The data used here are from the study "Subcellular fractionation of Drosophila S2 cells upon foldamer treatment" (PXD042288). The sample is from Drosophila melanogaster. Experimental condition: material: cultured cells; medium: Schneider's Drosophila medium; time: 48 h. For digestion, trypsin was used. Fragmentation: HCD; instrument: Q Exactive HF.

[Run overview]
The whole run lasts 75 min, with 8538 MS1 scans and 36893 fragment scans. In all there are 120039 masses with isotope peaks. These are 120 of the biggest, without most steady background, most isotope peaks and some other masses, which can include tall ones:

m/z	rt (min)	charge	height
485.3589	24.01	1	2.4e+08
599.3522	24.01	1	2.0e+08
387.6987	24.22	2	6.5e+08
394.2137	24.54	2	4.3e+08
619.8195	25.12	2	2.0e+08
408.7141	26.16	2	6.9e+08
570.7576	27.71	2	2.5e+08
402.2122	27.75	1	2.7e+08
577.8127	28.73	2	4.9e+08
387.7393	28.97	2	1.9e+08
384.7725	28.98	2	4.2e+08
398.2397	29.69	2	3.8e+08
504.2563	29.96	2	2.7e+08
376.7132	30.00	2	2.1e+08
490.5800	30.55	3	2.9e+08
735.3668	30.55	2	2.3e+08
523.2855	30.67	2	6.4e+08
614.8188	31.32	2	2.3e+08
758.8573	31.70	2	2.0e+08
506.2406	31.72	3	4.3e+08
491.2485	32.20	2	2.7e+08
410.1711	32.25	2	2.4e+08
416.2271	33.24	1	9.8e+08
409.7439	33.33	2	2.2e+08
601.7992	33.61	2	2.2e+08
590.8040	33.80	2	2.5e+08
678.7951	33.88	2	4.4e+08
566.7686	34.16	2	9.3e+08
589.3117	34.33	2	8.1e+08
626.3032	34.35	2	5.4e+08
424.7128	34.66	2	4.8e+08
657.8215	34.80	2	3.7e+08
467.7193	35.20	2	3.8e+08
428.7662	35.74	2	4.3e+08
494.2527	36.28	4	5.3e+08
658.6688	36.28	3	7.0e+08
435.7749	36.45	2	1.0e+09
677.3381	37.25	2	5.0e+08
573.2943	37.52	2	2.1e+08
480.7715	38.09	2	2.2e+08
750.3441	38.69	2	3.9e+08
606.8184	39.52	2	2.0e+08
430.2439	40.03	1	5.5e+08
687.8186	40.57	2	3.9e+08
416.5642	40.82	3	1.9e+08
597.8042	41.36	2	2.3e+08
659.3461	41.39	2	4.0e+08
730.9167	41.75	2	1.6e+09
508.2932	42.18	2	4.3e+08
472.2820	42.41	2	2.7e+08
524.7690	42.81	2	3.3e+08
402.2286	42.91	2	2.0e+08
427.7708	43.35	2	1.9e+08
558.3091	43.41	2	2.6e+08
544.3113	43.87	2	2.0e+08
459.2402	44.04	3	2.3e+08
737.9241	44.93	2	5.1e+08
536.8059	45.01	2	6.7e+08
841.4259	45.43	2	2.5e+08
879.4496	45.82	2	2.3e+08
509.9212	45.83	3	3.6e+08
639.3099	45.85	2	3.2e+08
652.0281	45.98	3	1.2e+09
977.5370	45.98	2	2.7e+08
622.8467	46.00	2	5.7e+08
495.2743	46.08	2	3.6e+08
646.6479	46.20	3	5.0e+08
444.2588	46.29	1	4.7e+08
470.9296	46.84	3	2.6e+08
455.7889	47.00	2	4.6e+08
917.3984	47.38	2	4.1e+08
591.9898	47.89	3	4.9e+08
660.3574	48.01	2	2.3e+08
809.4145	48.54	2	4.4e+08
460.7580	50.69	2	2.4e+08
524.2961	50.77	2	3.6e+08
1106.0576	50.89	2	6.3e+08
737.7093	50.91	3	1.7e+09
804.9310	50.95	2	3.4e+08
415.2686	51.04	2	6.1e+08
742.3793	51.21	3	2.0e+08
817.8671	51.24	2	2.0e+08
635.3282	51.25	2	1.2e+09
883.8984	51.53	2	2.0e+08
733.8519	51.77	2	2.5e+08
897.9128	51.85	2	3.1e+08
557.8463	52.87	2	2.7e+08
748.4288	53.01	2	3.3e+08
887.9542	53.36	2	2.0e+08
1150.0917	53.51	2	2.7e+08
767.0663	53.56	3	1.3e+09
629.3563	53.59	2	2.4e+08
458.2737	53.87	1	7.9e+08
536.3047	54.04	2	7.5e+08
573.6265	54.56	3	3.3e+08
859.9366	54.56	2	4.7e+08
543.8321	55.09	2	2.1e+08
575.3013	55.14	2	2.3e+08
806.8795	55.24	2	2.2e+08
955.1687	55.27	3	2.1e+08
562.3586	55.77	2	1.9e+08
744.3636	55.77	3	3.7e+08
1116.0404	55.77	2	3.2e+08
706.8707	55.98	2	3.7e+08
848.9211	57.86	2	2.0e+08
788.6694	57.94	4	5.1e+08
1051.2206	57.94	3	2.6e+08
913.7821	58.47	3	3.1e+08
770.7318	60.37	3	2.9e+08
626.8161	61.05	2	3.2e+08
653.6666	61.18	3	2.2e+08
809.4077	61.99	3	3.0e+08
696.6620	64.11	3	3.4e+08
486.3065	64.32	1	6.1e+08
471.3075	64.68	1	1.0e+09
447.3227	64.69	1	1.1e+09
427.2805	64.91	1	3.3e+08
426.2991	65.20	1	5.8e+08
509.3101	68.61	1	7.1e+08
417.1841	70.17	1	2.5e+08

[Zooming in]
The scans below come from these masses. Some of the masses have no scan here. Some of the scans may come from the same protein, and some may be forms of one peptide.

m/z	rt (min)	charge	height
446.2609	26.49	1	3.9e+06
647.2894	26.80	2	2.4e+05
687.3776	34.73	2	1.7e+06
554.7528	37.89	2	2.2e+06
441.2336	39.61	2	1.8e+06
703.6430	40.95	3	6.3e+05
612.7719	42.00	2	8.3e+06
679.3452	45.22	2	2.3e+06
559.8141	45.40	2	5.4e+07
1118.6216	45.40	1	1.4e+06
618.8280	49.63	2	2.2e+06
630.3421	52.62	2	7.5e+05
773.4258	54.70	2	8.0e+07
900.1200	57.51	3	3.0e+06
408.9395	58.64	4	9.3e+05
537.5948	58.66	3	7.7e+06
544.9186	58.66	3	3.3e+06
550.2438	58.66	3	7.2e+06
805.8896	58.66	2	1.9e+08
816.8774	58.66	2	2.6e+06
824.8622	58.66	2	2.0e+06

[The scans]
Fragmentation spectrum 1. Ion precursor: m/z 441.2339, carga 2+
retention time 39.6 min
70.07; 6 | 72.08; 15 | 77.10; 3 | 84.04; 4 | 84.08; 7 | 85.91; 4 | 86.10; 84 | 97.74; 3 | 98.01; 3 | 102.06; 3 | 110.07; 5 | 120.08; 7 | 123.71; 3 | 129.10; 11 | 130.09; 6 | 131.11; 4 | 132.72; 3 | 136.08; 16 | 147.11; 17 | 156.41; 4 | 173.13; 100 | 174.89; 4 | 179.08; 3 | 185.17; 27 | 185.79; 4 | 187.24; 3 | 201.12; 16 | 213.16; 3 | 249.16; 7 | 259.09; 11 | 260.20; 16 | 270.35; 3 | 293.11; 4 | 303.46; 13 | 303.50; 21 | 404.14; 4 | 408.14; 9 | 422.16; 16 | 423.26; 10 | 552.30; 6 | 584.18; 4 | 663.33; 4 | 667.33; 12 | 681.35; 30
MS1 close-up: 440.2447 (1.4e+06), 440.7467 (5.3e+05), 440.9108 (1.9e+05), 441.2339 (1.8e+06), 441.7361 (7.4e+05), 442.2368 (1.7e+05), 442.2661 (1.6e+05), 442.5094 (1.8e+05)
Assignment: SLEEYIK
Assignment confidence: 0.99
Other contenders: -
Protein: Mitochondrial fission 1 protein (Fis1, B7YZT2)
Interpreted peaks: y1 = 147.11 | y2 = 260.20 | y3 = 423.26 | y4 = 552.30 | y5 = 681.35 | b2 = 201.12 | y1-H2O = 129.10 | y1-NH3 = 130.09 | y5-H2O = 663.33 | a2 = 173.13 | internal EE = 259.09 | internal EY = 293.11 | internal EEY-H2O = 404.14 | internal EEY = 422.16 | imm. E-H2O = 84.04 | imm. K-NH3 = 84.08 | imm. L/I = 86.10 | imm. E = 102.06 | imm. Y = 136.08

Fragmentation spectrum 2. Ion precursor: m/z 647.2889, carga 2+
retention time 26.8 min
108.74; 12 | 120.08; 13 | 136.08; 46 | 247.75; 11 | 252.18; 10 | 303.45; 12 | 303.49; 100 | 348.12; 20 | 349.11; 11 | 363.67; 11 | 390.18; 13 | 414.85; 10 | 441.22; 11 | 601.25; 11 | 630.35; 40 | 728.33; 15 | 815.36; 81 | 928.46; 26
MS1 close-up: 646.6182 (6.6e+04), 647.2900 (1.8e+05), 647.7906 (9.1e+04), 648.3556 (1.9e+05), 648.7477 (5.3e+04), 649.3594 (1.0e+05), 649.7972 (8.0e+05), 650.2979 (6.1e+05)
Assignment: DSYISGTEHER
Assignment confidence: 0.90
Other contenders: -
Protein: LD46837p (A9UNG7)
Interpreted peaks: y3 = 441.22 | y6 = 728.33 | y7 = 815.36 | y8 = 928.46 | b3-H2O = 348.12 | imm. Y = 136.08

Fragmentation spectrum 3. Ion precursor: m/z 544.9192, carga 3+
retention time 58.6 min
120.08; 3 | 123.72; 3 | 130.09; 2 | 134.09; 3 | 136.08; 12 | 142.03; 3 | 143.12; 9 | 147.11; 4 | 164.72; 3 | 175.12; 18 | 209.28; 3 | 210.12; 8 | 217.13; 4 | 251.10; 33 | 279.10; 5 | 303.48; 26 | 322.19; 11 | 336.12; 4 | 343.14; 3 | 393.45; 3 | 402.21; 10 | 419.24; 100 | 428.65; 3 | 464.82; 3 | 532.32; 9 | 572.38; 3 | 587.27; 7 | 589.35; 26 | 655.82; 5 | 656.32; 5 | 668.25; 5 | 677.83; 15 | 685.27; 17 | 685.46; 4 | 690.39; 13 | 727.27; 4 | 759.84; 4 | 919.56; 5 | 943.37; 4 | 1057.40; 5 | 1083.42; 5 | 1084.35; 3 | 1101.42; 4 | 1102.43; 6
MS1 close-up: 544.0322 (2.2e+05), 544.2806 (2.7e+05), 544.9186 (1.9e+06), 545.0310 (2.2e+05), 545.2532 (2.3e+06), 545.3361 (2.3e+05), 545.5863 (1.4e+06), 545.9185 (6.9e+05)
Assignment: DYGVLDEETGIPFR and a sodium ion in place of a proton (+21.982 Da), position not fixed by the fragments
Assignment confidence: 0.90
Other contenders: -
Protein: Peroxiredoxin 2 (Prx2, Q9V3P0)
Interpreted peaks: y1 = 175.12 | y2 = 322.19 | y3 = 419.24 | y3++ = 210.12 | y4 = 532.32 | y5 = 589.35 | y6 = 690.39 | y12++ = 677.83 | b2 = 279.10 | b3 = 336.12 | b8 = 943.37 | y3-NH3 = 402.21 | b10-H2O = 1083.42 | a2 = 251.10 | imm. F = 120.08 | imm. Y = 136.08

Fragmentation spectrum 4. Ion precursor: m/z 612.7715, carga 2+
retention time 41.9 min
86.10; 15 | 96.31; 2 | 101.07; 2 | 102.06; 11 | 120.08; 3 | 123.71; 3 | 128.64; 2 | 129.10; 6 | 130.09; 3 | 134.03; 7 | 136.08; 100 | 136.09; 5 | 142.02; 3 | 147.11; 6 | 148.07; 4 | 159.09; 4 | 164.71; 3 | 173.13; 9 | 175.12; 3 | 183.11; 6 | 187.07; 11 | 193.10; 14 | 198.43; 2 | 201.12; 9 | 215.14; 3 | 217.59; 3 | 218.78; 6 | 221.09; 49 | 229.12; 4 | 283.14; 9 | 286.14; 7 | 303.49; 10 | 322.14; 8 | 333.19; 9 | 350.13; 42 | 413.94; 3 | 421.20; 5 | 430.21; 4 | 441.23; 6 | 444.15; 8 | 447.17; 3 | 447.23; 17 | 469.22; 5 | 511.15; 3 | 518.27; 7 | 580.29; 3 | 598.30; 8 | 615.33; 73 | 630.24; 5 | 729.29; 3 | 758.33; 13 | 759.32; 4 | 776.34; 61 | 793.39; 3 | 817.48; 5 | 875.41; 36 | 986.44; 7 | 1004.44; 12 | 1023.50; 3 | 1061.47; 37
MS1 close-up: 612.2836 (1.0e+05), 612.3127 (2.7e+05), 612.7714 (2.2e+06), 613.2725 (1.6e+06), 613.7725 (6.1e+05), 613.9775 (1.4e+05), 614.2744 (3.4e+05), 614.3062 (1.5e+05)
Assignment: YGEVC[+58.0055]PANWK
Assignment confidence: 0.90
Other contenders: -
Protein: Peroxiredoxin 2 (Prx2, Q9V3P0)
Interpreted peaks: y1 = 147.11 | y2 = 333.19 | y3 = 447.23 | y4 = 518.27 | y5 = 615.33 | y6 = 776.34 | y7 = 875.41 | y9 = 1061.47 | b2 = 221.09 | b3 = 350.13 | y1-H2O = 129.10 | y1-NH3 = 130.09 | y3-NH3 = 430.21 | y5-NH3 = 598.30 | y8-H2O = 986.44 | a2 = 193.10 | a3 = 322.14 | internal GE = 187.07 | internal EV-CO = 201.12 | internal EV = 229.12 | internal PAN = 283.14 | internal GEV = 286.14 | internal C[+58.0055]PAN = 444.15 | internal PANW = 469.22 | imm. E = 102.06 | imm. Y = 136.08 | imm. W = 159.09

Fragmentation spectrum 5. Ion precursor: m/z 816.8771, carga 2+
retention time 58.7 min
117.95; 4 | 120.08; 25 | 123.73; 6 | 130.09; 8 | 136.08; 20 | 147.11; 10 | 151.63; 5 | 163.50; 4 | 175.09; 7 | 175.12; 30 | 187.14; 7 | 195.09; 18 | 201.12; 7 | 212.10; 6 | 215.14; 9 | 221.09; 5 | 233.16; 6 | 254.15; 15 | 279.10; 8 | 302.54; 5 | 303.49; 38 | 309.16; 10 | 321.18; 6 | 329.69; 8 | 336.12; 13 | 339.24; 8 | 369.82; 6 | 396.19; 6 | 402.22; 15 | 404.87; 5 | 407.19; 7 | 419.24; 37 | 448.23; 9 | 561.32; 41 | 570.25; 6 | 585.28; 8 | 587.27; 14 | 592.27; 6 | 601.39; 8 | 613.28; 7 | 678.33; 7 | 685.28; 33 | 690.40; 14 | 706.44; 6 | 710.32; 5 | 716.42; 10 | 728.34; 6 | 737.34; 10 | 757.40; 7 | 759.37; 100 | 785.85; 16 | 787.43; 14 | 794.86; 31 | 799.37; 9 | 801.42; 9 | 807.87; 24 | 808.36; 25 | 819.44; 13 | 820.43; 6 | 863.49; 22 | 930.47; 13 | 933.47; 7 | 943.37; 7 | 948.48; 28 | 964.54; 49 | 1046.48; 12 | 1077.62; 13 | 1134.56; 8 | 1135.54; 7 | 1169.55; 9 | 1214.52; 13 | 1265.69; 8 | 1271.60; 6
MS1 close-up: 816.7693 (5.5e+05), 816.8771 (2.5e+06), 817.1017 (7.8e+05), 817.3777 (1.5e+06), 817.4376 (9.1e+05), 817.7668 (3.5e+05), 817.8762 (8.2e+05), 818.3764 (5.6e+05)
Same neutral mass as scan 3, in a different charge state and at about the same time. Recurring here: scan 3's b2, b3, b8, y1, y3 and y6.
Assignment: DYGVLDEETGIPFR and a sodium ion in place of a proton (+21.982 Da), position not fixed by the fragments
Assignment confidence: 0.90
Other contenders: -
Protein: Peroxiredoxin 2 (Prx2, Q9V3P0)
Interpreted peaks: y1 = 175.12 | y3 = 419.24 | y6 = 690.40 | y7 = 819.44 | y8 = 948.48 | y13++ = 759.37 | b2 = 279.10 | b3 = 336.12 | b6 = 685.28 | b8 = 943.37 | b11 = 1214.52 | y3-NH3 = 402.22 | y7-H2O = 801.42 | y8-H2O = 930.47 | precursor-H2O++ = 807.87 | precursor-NH3++ = 808.36 | internal YG = 221.09 | imm. F = 120.08 | imm. Y = 136.08

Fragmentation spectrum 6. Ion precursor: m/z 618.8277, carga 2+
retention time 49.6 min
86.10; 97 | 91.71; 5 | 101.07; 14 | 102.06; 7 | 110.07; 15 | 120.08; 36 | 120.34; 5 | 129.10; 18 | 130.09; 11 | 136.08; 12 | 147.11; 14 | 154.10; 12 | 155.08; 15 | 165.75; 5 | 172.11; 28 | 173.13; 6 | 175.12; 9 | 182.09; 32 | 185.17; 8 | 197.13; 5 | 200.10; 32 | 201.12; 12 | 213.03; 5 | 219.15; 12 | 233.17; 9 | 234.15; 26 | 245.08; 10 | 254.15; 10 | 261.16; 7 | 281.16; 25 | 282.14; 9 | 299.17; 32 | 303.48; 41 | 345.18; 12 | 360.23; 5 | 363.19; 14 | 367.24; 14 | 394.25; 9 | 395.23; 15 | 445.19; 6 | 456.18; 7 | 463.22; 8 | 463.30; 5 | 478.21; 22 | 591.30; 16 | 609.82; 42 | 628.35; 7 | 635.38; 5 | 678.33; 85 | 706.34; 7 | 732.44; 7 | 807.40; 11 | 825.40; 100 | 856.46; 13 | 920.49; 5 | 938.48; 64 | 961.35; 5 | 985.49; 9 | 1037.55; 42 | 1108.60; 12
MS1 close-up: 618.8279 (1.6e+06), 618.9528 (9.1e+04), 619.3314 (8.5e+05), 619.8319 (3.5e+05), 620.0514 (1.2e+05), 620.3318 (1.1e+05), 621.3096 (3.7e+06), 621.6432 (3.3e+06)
Assignment: QAVLFSLDESK
Assignment confidence: 0.99
Other contenders: -
Protein: GH28815p (CG18238, Q6NL44)
Interpreted peaks: y1 = 147.11 | y2 = 234.15 | y3 = 363.19 | y4 = 478.21 | y5 = 591.30 | y6 = 678.33 | y7 = 825.40 | y8 = 938.48 | y9 = 1037.55 | y10 = 1108.60 | b2 = 200.10 | b3 = 299.17 | y1-H2O = 129.10 | y1-NH3 = 130.09 | y3-H2O = 345.18 | y7-H2O = 807.40 | b2-H2O = 182.09 | b3-H2O = 281.16 | b3-NH3 = 282.14 | b4-H2O = 394.25 | b4-NH3 = 395.23 | b6-H2O = 628.35 | b8-H2O = 856.46 | b9-H2O = 985.49 | a1 = 101.07 | a2 = 172.11 | precursor-H2O++ = 609.82 | internal SL-CO = 173.13 | internal SL = 201.12 | internal LF-CO = 233.17 | internal DE = 245.08 | internal LF = 261.16 | internal VLF = 360.23 | internal SLDE = 445.19 | internal FSLD = 463.22 | imm. L/I = 86.10 | imm. E = 102.06 | imm. F = 120.08

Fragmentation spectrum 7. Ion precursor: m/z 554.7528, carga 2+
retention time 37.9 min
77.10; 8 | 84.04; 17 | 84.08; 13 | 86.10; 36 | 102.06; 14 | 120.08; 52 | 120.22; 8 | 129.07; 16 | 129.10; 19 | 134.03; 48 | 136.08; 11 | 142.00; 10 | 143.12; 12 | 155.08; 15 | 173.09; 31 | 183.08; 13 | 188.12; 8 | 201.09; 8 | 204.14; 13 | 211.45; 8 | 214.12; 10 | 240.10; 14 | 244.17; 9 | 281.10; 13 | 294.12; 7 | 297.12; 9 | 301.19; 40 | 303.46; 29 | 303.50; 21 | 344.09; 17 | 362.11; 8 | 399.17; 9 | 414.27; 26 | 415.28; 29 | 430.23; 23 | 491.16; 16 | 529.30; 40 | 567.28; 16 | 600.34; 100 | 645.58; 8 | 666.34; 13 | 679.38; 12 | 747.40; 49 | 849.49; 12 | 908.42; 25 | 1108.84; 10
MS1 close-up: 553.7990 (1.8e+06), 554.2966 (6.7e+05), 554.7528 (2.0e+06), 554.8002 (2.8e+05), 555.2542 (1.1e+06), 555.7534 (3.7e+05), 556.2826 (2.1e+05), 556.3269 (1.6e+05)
Assignment: EAC[+58.0055]FAVEGPK
Assignment confidence: 0.90
Other contenders: -
Protein: Albumin (ALB, P02769, Bos taurus), a common contaminant
Interpreted peaks: y2 = 244.17 | y3 = 301.19 | y4 = 430.23 | y5 = 529.30 | y6 = 600.34 | y7 = 747.40 | y8 = 908.42 | b2 = 201.09 | b3 = 362.11 | y1-H2O = 129.10 | b2-H2O = 183.08 | b3-H2O = 344.09 | b4-H2O = 491.16 | a1 = 102.06 | a2 = 173.09 | internal GP = 155.08 | imm. E-H2O = 84.04 | imm. K-NH3 = 84.08 | imm. F = 120.08

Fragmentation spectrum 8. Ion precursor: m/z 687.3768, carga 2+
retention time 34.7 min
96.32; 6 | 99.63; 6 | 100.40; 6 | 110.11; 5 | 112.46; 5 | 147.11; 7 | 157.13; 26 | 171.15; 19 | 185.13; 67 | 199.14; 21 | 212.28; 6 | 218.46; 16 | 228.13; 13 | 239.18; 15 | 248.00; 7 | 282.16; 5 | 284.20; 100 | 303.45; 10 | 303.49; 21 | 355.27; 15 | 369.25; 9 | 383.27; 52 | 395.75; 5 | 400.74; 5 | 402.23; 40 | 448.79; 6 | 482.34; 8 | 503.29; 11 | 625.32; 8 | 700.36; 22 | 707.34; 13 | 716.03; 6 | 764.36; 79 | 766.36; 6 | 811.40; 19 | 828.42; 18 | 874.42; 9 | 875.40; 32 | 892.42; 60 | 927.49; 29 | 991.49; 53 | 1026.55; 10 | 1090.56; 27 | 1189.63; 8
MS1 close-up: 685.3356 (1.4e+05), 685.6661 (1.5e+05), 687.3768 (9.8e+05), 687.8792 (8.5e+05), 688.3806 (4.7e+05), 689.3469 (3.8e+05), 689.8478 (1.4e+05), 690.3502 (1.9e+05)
Assignment: AIVVVQGGM(ox)TPSAK
Assignment confidence: 0.99
Other contenders: -
Protein: DNA-directed RNA polymerases I, II, and III subunit RPABC1 (Polr2E, Q7JZF5)
Interpreted peaks: y1 = 147.11 | y4 = 402.23 | y5 = 503.29 | y7 = 707.34 | y8 = 764.36 | y9 = 892.42 | y10 = 991.49 | y11 = 1090.56 | y12 = 1189.63 | b2 = 185.13 | b3 = 284.20 | b4 = 383.27 | b5 = 482.34 | y8-CH4SO = 700.36 | y9-CH4SO = 828.42 | y9-NH3 = 875.40 | y10-CH4SO = 927.49 | a2 = 157.13 | a4 = 355.27 | internal VV-CO = 171.15 | internal VV = 199.14 | internal VQ = 228.13

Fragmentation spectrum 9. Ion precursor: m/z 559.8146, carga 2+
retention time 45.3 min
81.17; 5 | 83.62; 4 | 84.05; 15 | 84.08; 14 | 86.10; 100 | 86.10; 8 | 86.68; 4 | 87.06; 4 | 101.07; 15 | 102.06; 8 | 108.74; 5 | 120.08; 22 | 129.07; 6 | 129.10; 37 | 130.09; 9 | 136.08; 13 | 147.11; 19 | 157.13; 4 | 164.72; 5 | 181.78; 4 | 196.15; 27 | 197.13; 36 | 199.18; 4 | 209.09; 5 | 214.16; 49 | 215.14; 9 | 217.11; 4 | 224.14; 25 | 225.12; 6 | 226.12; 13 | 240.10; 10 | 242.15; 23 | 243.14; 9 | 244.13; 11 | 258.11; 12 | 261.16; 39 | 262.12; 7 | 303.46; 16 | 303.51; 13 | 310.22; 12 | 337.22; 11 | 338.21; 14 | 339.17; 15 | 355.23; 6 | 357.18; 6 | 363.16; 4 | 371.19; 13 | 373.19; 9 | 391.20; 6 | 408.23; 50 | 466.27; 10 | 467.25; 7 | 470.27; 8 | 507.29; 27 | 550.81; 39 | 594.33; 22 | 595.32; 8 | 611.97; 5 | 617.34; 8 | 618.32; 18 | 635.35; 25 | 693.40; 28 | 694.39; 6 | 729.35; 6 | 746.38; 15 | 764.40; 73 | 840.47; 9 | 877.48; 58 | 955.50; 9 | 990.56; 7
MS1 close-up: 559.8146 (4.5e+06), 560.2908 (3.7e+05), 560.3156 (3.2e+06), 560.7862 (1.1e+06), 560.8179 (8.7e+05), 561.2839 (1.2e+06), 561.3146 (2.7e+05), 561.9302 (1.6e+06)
Assignment: QLIEQVFNK
Assignment confidence: 0.90
Other contenders: QLDQFNLLK - 0.05
The fragments do not clearly separate these candidates.
Interpreted peaks under the best match: y1 = 147.11 | y2 = 261.16 | y3 = 408.23 | y4 = 507.29 | y5 = 635.35 | y6 = 764.40 | y7 = 877.48 | y8 = 990.56 | b2 = 242.15 | b3 = 355.23 | y1-H2O = 129.10 | y1-NH3 = 130.09 | y2-NH3 = 244.13 | y3-NH3 = 391.20 | y6-H2O = 746.38 | b2-H2O = 224.14 | b2-NH3 = 225.12 | b3-H2O = 337.22 | b3-NH3 = 338.21 | b4-H2O = 466.27 | b4-NH3 = 467.25 | b5-H2O = 594.33 | b6-H2O = 693.40 | b7-H2O = 840.47 | b8-NH3 = 955.50 | a1 = 101.07 | a2 = 214.16 | precursor-H2O++ = 550.81 | internal IE-CO = 215.14 | internal EQ-H2O = 240.10 | internal IE = 243.14 | internal EQ = 258.11 | internal FN = 262.12 | internal EQV-H2O = 339.17 | internal EQV = 357.18 | internal IEQ = 371.19 | imm. E-H2O = 84.05 | imm. K-NH3 = 84.08 | imm. L/I = 86.10 | imm. N = 87.06 | imm. E = 102.06 | imm. F = 120.08

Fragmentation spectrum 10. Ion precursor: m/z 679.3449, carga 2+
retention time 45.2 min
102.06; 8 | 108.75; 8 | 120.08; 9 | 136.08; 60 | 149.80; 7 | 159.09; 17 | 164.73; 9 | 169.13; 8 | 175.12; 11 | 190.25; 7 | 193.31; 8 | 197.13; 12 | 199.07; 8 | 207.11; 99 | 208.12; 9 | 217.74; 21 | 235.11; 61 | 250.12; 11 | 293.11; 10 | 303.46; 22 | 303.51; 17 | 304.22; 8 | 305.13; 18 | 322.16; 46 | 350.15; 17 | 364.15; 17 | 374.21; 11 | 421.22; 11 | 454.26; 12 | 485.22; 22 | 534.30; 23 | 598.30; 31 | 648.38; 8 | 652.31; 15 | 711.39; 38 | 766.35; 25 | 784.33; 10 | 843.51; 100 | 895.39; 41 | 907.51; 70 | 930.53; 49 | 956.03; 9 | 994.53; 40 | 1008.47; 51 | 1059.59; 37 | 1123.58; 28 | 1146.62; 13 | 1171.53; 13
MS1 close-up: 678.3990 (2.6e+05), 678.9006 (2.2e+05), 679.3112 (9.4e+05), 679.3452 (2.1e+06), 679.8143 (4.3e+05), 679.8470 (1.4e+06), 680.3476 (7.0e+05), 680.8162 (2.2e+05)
Assignment: AYESPVIIYM(ox)R
Assignment confidence: 0.99
Other contenders: -
Protein: GH28815p (CG18238, Q6NL44)
Interpreted peaks: y1 = 175.12 | y2 = 322.16 | y3 = 485.22 | y4 = 598.30 | y5 = 711.39 | y7 = 907.51 | y7++ = 454.26 | y8 = 994.53 | y9 = 1123.58 | b2 = 235.11 | b3 = 364.15 | y2-NH3 = 305.13 | y3-CH4SO = 421.22 | y4-CH4SO = 534.30 | y7-CH4SO = 843.51 | y9-CH4SO = 1059.59 | a2 = 207.11 | internal PV-CO = 169.13 | internal PV = 197.13 | internal YE = 293.11 | imm. E = 102.06 | imm. Y = 136.08
Apparently also in the isolation window: WYIENYDQAR, charge 2, m/z 679.31; its peaks: b2 = 350.15 | y3 = 374.21 | y6 = 766.35 | y7 = 895.39 | y8 = 1008.47 | y9 = 1171.53

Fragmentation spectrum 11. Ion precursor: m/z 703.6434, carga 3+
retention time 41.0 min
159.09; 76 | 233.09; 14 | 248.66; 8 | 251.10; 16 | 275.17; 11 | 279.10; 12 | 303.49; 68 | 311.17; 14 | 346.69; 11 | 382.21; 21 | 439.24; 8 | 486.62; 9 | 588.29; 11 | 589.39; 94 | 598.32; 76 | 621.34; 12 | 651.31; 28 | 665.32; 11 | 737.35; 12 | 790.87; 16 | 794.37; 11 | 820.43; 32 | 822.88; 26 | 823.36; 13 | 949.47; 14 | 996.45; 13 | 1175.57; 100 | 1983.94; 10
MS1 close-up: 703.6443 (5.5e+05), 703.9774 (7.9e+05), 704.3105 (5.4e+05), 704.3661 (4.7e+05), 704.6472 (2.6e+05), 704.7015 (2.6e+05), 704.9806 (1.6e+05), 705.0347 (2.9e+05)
Assignment: YDWGNGSGYLM(ox)NHPPEQK
Assignment confidence: 0.90
Other contenders: -
Protein: GH28815p (CG18238, Q6NL44)
Interpreted peaks: y2 = 275.17 | y5 = 598.32 | y8 = 996.45 | y11++ = 665.32 | y13++ = 737.35 | y14++ = 794.37 | y15++ = 822.88 | b2 = 279.10 | a2 = 251.10 | imm. W = 159.09

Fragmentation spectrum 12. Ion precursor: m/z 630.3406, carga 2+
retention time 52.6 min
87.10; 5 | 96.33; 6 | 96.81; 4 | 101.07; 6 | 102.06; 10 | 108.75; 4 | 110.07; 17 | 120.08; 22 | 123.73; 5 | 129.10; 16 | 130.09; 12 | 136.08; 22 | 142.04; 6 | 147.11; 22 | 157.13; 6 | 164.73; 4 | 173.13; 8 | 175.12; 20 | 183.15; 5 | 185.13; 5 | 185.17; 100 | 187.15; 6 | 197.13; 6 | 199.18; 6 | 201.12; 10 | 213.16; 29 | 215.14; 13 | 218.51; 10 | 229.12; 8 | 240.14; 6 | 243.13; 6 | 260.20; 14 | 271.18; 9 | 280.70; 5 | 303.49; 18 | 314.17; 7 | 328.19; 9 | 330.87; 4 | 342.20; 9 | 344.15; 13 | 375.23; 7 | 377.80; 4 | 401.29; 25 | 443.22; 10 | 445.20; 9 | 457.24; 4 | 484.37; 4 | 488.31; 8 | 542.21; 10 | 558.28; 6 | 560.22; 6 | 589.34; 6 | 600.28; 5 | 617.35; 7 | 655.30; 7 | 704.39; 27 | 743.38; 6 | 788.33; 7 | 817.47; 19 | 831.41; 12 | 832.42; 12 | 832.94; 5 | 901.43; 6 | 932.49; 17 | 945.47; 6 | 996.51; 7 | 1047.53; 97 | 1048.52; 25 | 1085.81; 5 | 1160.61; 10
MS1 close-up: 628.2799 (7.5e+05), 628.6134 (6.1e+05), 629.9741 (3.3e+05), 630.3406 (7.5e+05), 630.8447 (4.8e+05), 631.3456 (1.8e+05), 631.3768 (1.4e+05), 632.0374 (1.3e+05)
Assignment: VIDDLSELDIK
Assignment confidence: 0.99
Other contenders: -
Protein: LD46837p (A9UNG7)
Interpreted peaks: y1 = 147.11 | y2 = 260.20 | y3 = 375.23 | y4 = 488.31 | y5 = 617.35 | y6 = 704.39 | y7 = 817.47 | y8 = 932.49 | y9 = 1047.53 | y10 = 1160.61 | b2 = 213.16 | b3 = 328.19 | b4 = 443.22 | y1-H2O = 129.10 | y1-NH3 = 130.09 | a2 = 185.17 | internal LS-CO = 173.13 | internal LS = 201.12 | internal EL-CO = 215.14 | internal ID = 229.12 | internal EL = 243.13 | internal LDI = 342.20 | internal IDD = 344.15 | internal DLSE = 445.20 | imm. E = 102.06

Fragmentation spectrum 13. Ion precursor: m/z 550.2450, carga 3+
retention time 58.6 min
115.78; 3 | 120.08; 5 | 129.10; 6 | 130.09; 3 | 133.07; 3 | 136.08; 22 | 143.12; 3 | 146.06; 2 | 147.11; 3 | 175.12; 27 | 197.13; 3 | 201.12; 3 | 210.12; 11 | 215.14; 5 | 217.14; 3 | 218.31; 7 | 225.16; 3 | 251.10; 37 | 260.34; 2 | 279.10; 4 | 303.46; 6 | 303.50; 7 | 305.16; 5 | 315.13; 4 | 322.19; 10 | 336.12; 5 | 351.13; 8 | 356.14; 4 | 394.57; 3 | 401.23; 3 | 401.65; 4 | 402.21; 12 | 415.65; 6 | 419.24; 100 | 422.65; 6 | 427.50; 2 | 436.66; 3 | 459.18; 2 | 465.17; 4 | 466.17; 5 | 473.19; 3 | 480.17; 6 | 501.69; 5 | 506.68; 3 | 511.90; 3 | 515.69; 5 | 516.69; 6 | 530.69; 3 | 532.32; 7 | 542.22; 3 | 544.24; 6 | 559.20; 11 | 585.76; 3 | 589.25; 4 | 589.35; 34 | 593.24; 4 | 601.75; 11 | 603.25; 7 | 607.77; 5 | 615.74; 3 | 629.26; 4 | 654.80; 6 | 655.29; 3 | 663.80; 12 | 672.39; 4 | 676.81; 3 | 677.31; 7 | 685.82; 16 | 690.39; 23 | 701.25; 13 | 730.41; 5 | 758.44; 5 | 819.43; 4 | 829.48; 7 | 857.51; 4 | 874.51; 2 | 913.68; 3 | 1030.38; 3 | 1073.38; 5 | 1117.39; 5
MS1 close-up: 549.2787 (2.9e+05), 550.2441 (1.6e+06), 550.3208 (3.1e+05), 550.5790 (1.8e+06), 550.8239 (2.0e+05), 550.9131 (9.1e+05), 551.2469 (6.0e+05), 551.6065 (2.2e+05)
Relative to scan 5, the neutral mass is about 15.97 Da heavier. The peaks in common include scan 5's b2, b3, y1, y3, y6 and y7. Shifted by that mass: scan 5's b6 to 701.25.
Assignment: DYGVLDEETGIPFR with a calcium ion in place of two protons (+37.947 Da); the site is not settled
Assignment confidence: 0.90
Other contenders: -
Protein: Peroxiredoxin 2 (Prx2, Q9V3P0)
Interpreted peaks: y1 = 175.12 | y2 = 322.19 | y3 = 419.24 | y3++ = 210.12 | y4 = 532.32 | y5 = 589.35 | y6 = 690.39 | y7 = 819.43 | y10++ = 607.77 | y12++ = 685.82 | y13+++ = 511.90 | b2 = 279.10 | b3 = 336.12 | b6 = 701.25 | b10 = 1117.39 | y2-NH3 = 305.16 | y3-H2O = 401.23 | y3-NH3 = 402.21 | y6-H2O = 672.39 | y12-H2O++ = 676.81 | y12-NH3++ = 677.31 | a2 = 251.10 | precursor-H2O+++ = 544.24 | imm. F = 120.08 | imm. Y = 136.08

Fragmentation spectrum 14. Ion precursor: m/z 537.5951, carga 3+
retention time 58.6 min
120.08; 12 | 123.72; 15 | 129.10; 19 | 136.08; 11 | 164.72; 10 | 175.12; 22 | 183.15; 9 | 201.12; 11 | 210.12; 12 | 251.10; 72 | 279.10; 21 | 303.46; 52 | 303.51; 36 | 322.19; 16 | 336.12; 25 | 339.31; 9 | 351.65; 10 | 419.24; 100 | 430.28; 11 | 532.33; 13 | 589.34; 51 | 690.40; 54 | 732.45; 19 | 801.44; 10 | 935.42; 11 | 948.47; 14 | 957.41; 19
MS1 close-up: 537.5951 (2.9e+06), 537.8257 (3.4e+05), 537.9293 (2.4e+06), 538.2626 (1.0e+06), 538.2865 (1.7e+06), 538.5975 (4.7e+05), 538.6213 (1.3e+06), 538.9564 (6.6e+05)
Against scan 3, this peptide measures about 21.97 Da lighter. The peaks in common include scan 3's b3, y1, y2, y3, y3++, y4, y5 and y6.
Assignment: DYGVLDEETGIPFR
Assignment confidence: 0.99
Other contenders: -
Protein: Peroxiredoxin 2 (Prx2, Q9V3P0)
Interpreted peaks: y1 = 175.12 | y2 = 322.19 | y3 = 419.24 | y3++ = 210.12 | y4 = 532.33 | y5 = 589.34 | y6 = 690.40 | y8 = 948.47 | b2 = 279.10 | b3 = 336.12 | y7-H2O = 801.44 | a2 = 251.10 | imm. F = 120.08 | imm. Y = 136.08

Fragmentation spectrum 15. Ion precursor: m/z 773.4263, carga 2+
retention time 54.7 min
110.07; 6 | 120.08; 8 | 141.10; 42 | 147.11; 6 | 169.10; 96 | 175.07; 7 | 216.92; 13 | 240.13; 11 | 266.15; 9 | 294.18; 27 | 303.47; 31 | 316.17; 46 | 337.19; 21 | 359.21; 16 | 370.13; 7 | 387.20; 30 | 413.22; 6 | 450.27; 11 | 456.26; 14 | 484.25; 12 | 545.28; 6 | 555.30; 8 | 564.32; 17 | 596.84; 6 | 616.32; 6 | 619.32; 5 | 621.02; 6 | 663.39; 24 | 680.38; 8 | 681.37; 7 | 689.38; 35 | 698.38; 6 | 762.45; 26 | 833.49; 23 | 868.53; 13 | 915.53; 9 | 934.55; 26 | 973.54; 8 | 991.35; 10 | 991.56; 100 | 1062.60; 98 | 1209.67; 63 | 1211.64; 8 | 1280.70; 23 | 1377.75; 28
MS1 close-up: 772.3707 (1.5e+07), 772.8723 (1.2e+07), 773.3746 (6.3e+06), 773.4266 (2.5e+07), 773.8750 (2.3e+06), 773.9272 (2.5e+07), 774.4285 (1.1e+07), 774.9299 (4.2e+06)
Assignment: PAPAFAGTAVVNGVFK
Assignment confidence: 0.99
Other contenders: -
Protein: Peroxiredoxin 2 (Prx2, Q9V3P0)
Interpreted peaks: y1 = 147.11 | y2 = 294.18 | y4 = 450.27 | y5 = 564.32 | y6 = 663.39 | y7 = 762.45 | y8 = 833.49 | y9 = 934.55 | y10 = 991.56 | y11 = 1062.60 | y12 = 1209.67 | y13 = 1280.70 | y14 = 1377.75 | y14++ = 689.38 | b2 = 169.10 | b3 = 266.15 | b4 = 337.19 | b5 = 484.25 | b6 = 555.30 | y10-H2O = 973.54 | y14-H2O++ = 680.38 | a2 = 141.10 | a5 = 456.26 | internal APA = 240.13 | internal PAF = 316.17 | internal APAF = 387.20 | internal PAFAGT = 545.28 | imm. F = 120.08

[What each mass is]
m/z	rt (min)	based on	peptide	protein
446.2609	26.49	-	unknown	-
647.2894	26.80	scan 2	DSYISGTEHER	LD46837p (A9UNG7)
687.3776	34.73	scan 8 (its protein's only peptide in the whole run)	AIVVVQGGM(ox)TPSAK	Polr2E (rests on one peptide)
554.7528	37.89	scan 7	EAC[+58.0055]FAVEGPK	ALB of Bos taurus, a contaminant
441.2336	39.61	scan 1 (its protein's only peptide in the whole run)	SLEEYIK	Fis1 (rests on one peptide)
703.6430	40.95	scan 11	YDWGNGSGYLM(ox)NHPPEQK	GH28815p (Q6NL44)
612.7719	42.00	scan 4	YGEVC[+58.0055]PANWK	Prx2
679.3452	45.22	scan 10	AYESPVIIYM(ox)R	GH28815p (Q6NL44)
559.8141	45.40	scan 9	QLIEQVFNK	-
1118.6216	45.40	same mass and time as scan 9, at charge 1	QLIEQVFNK	-
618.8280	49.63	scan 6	QAVLFSLDESK	GH28815p (Q6NL44)
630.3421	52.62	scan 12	VIDDLSELDIK	LD46837p (A9UNG7)
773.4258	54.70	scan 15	PAPAFAGTAVVNGVFK	Prx2
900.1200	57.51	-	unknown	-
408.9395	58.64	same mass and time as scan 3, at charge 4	DYGVLDEETGIPFR, carrying a sodium ion in place of a proton (+21.982 Da) at an undetermined site	Prx2
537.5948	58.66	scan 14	DYGVLDEETGIPFR	Prx2
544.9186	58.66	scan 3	DYGVLDEETGIPFR with a sodium ion in place of a proton (+21.982 Da) (unlocalised)	Prx2
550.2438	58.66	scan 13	DYGVLDEETGIPFR + a calcium ion in place of two protons (+37.947 Da) (site open)	Prx2
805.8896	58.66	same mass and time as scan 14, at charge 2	DYGVLDEETGIPFR	Prx2
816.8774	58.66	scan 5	DYGVLDEETGIPFR and a sodium ion in place of a proton (+21.982 Da), position not fixed by the fragments	Prx2
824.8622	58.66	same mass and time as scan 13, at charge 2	DYGVLDEETGIPFR and a calcium ion in place of two protons (+37.947 Da), position not fixed by the fragments	Prx2

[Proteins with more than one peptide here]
- Scans 2 and 12: 2 peptides of LD46837p (A9UNG7). These scans cover residues 516-526 and 601-611 of its 690 residues.
- Scans 3, 4, 5, 13, 14 and 15: 3 peptides of Peroxiredoxin 2 (Prx2, Q9V3P0). These scans cover residues 7-22, 110-123 and 164-173 of its 194 residues.
- Scans 6, 10 and 11: 3 peptides of GH28815p (CG18238, Q6NL44). These scans cover residues 119-129, 249-266 and 290-300 of its 478 residues.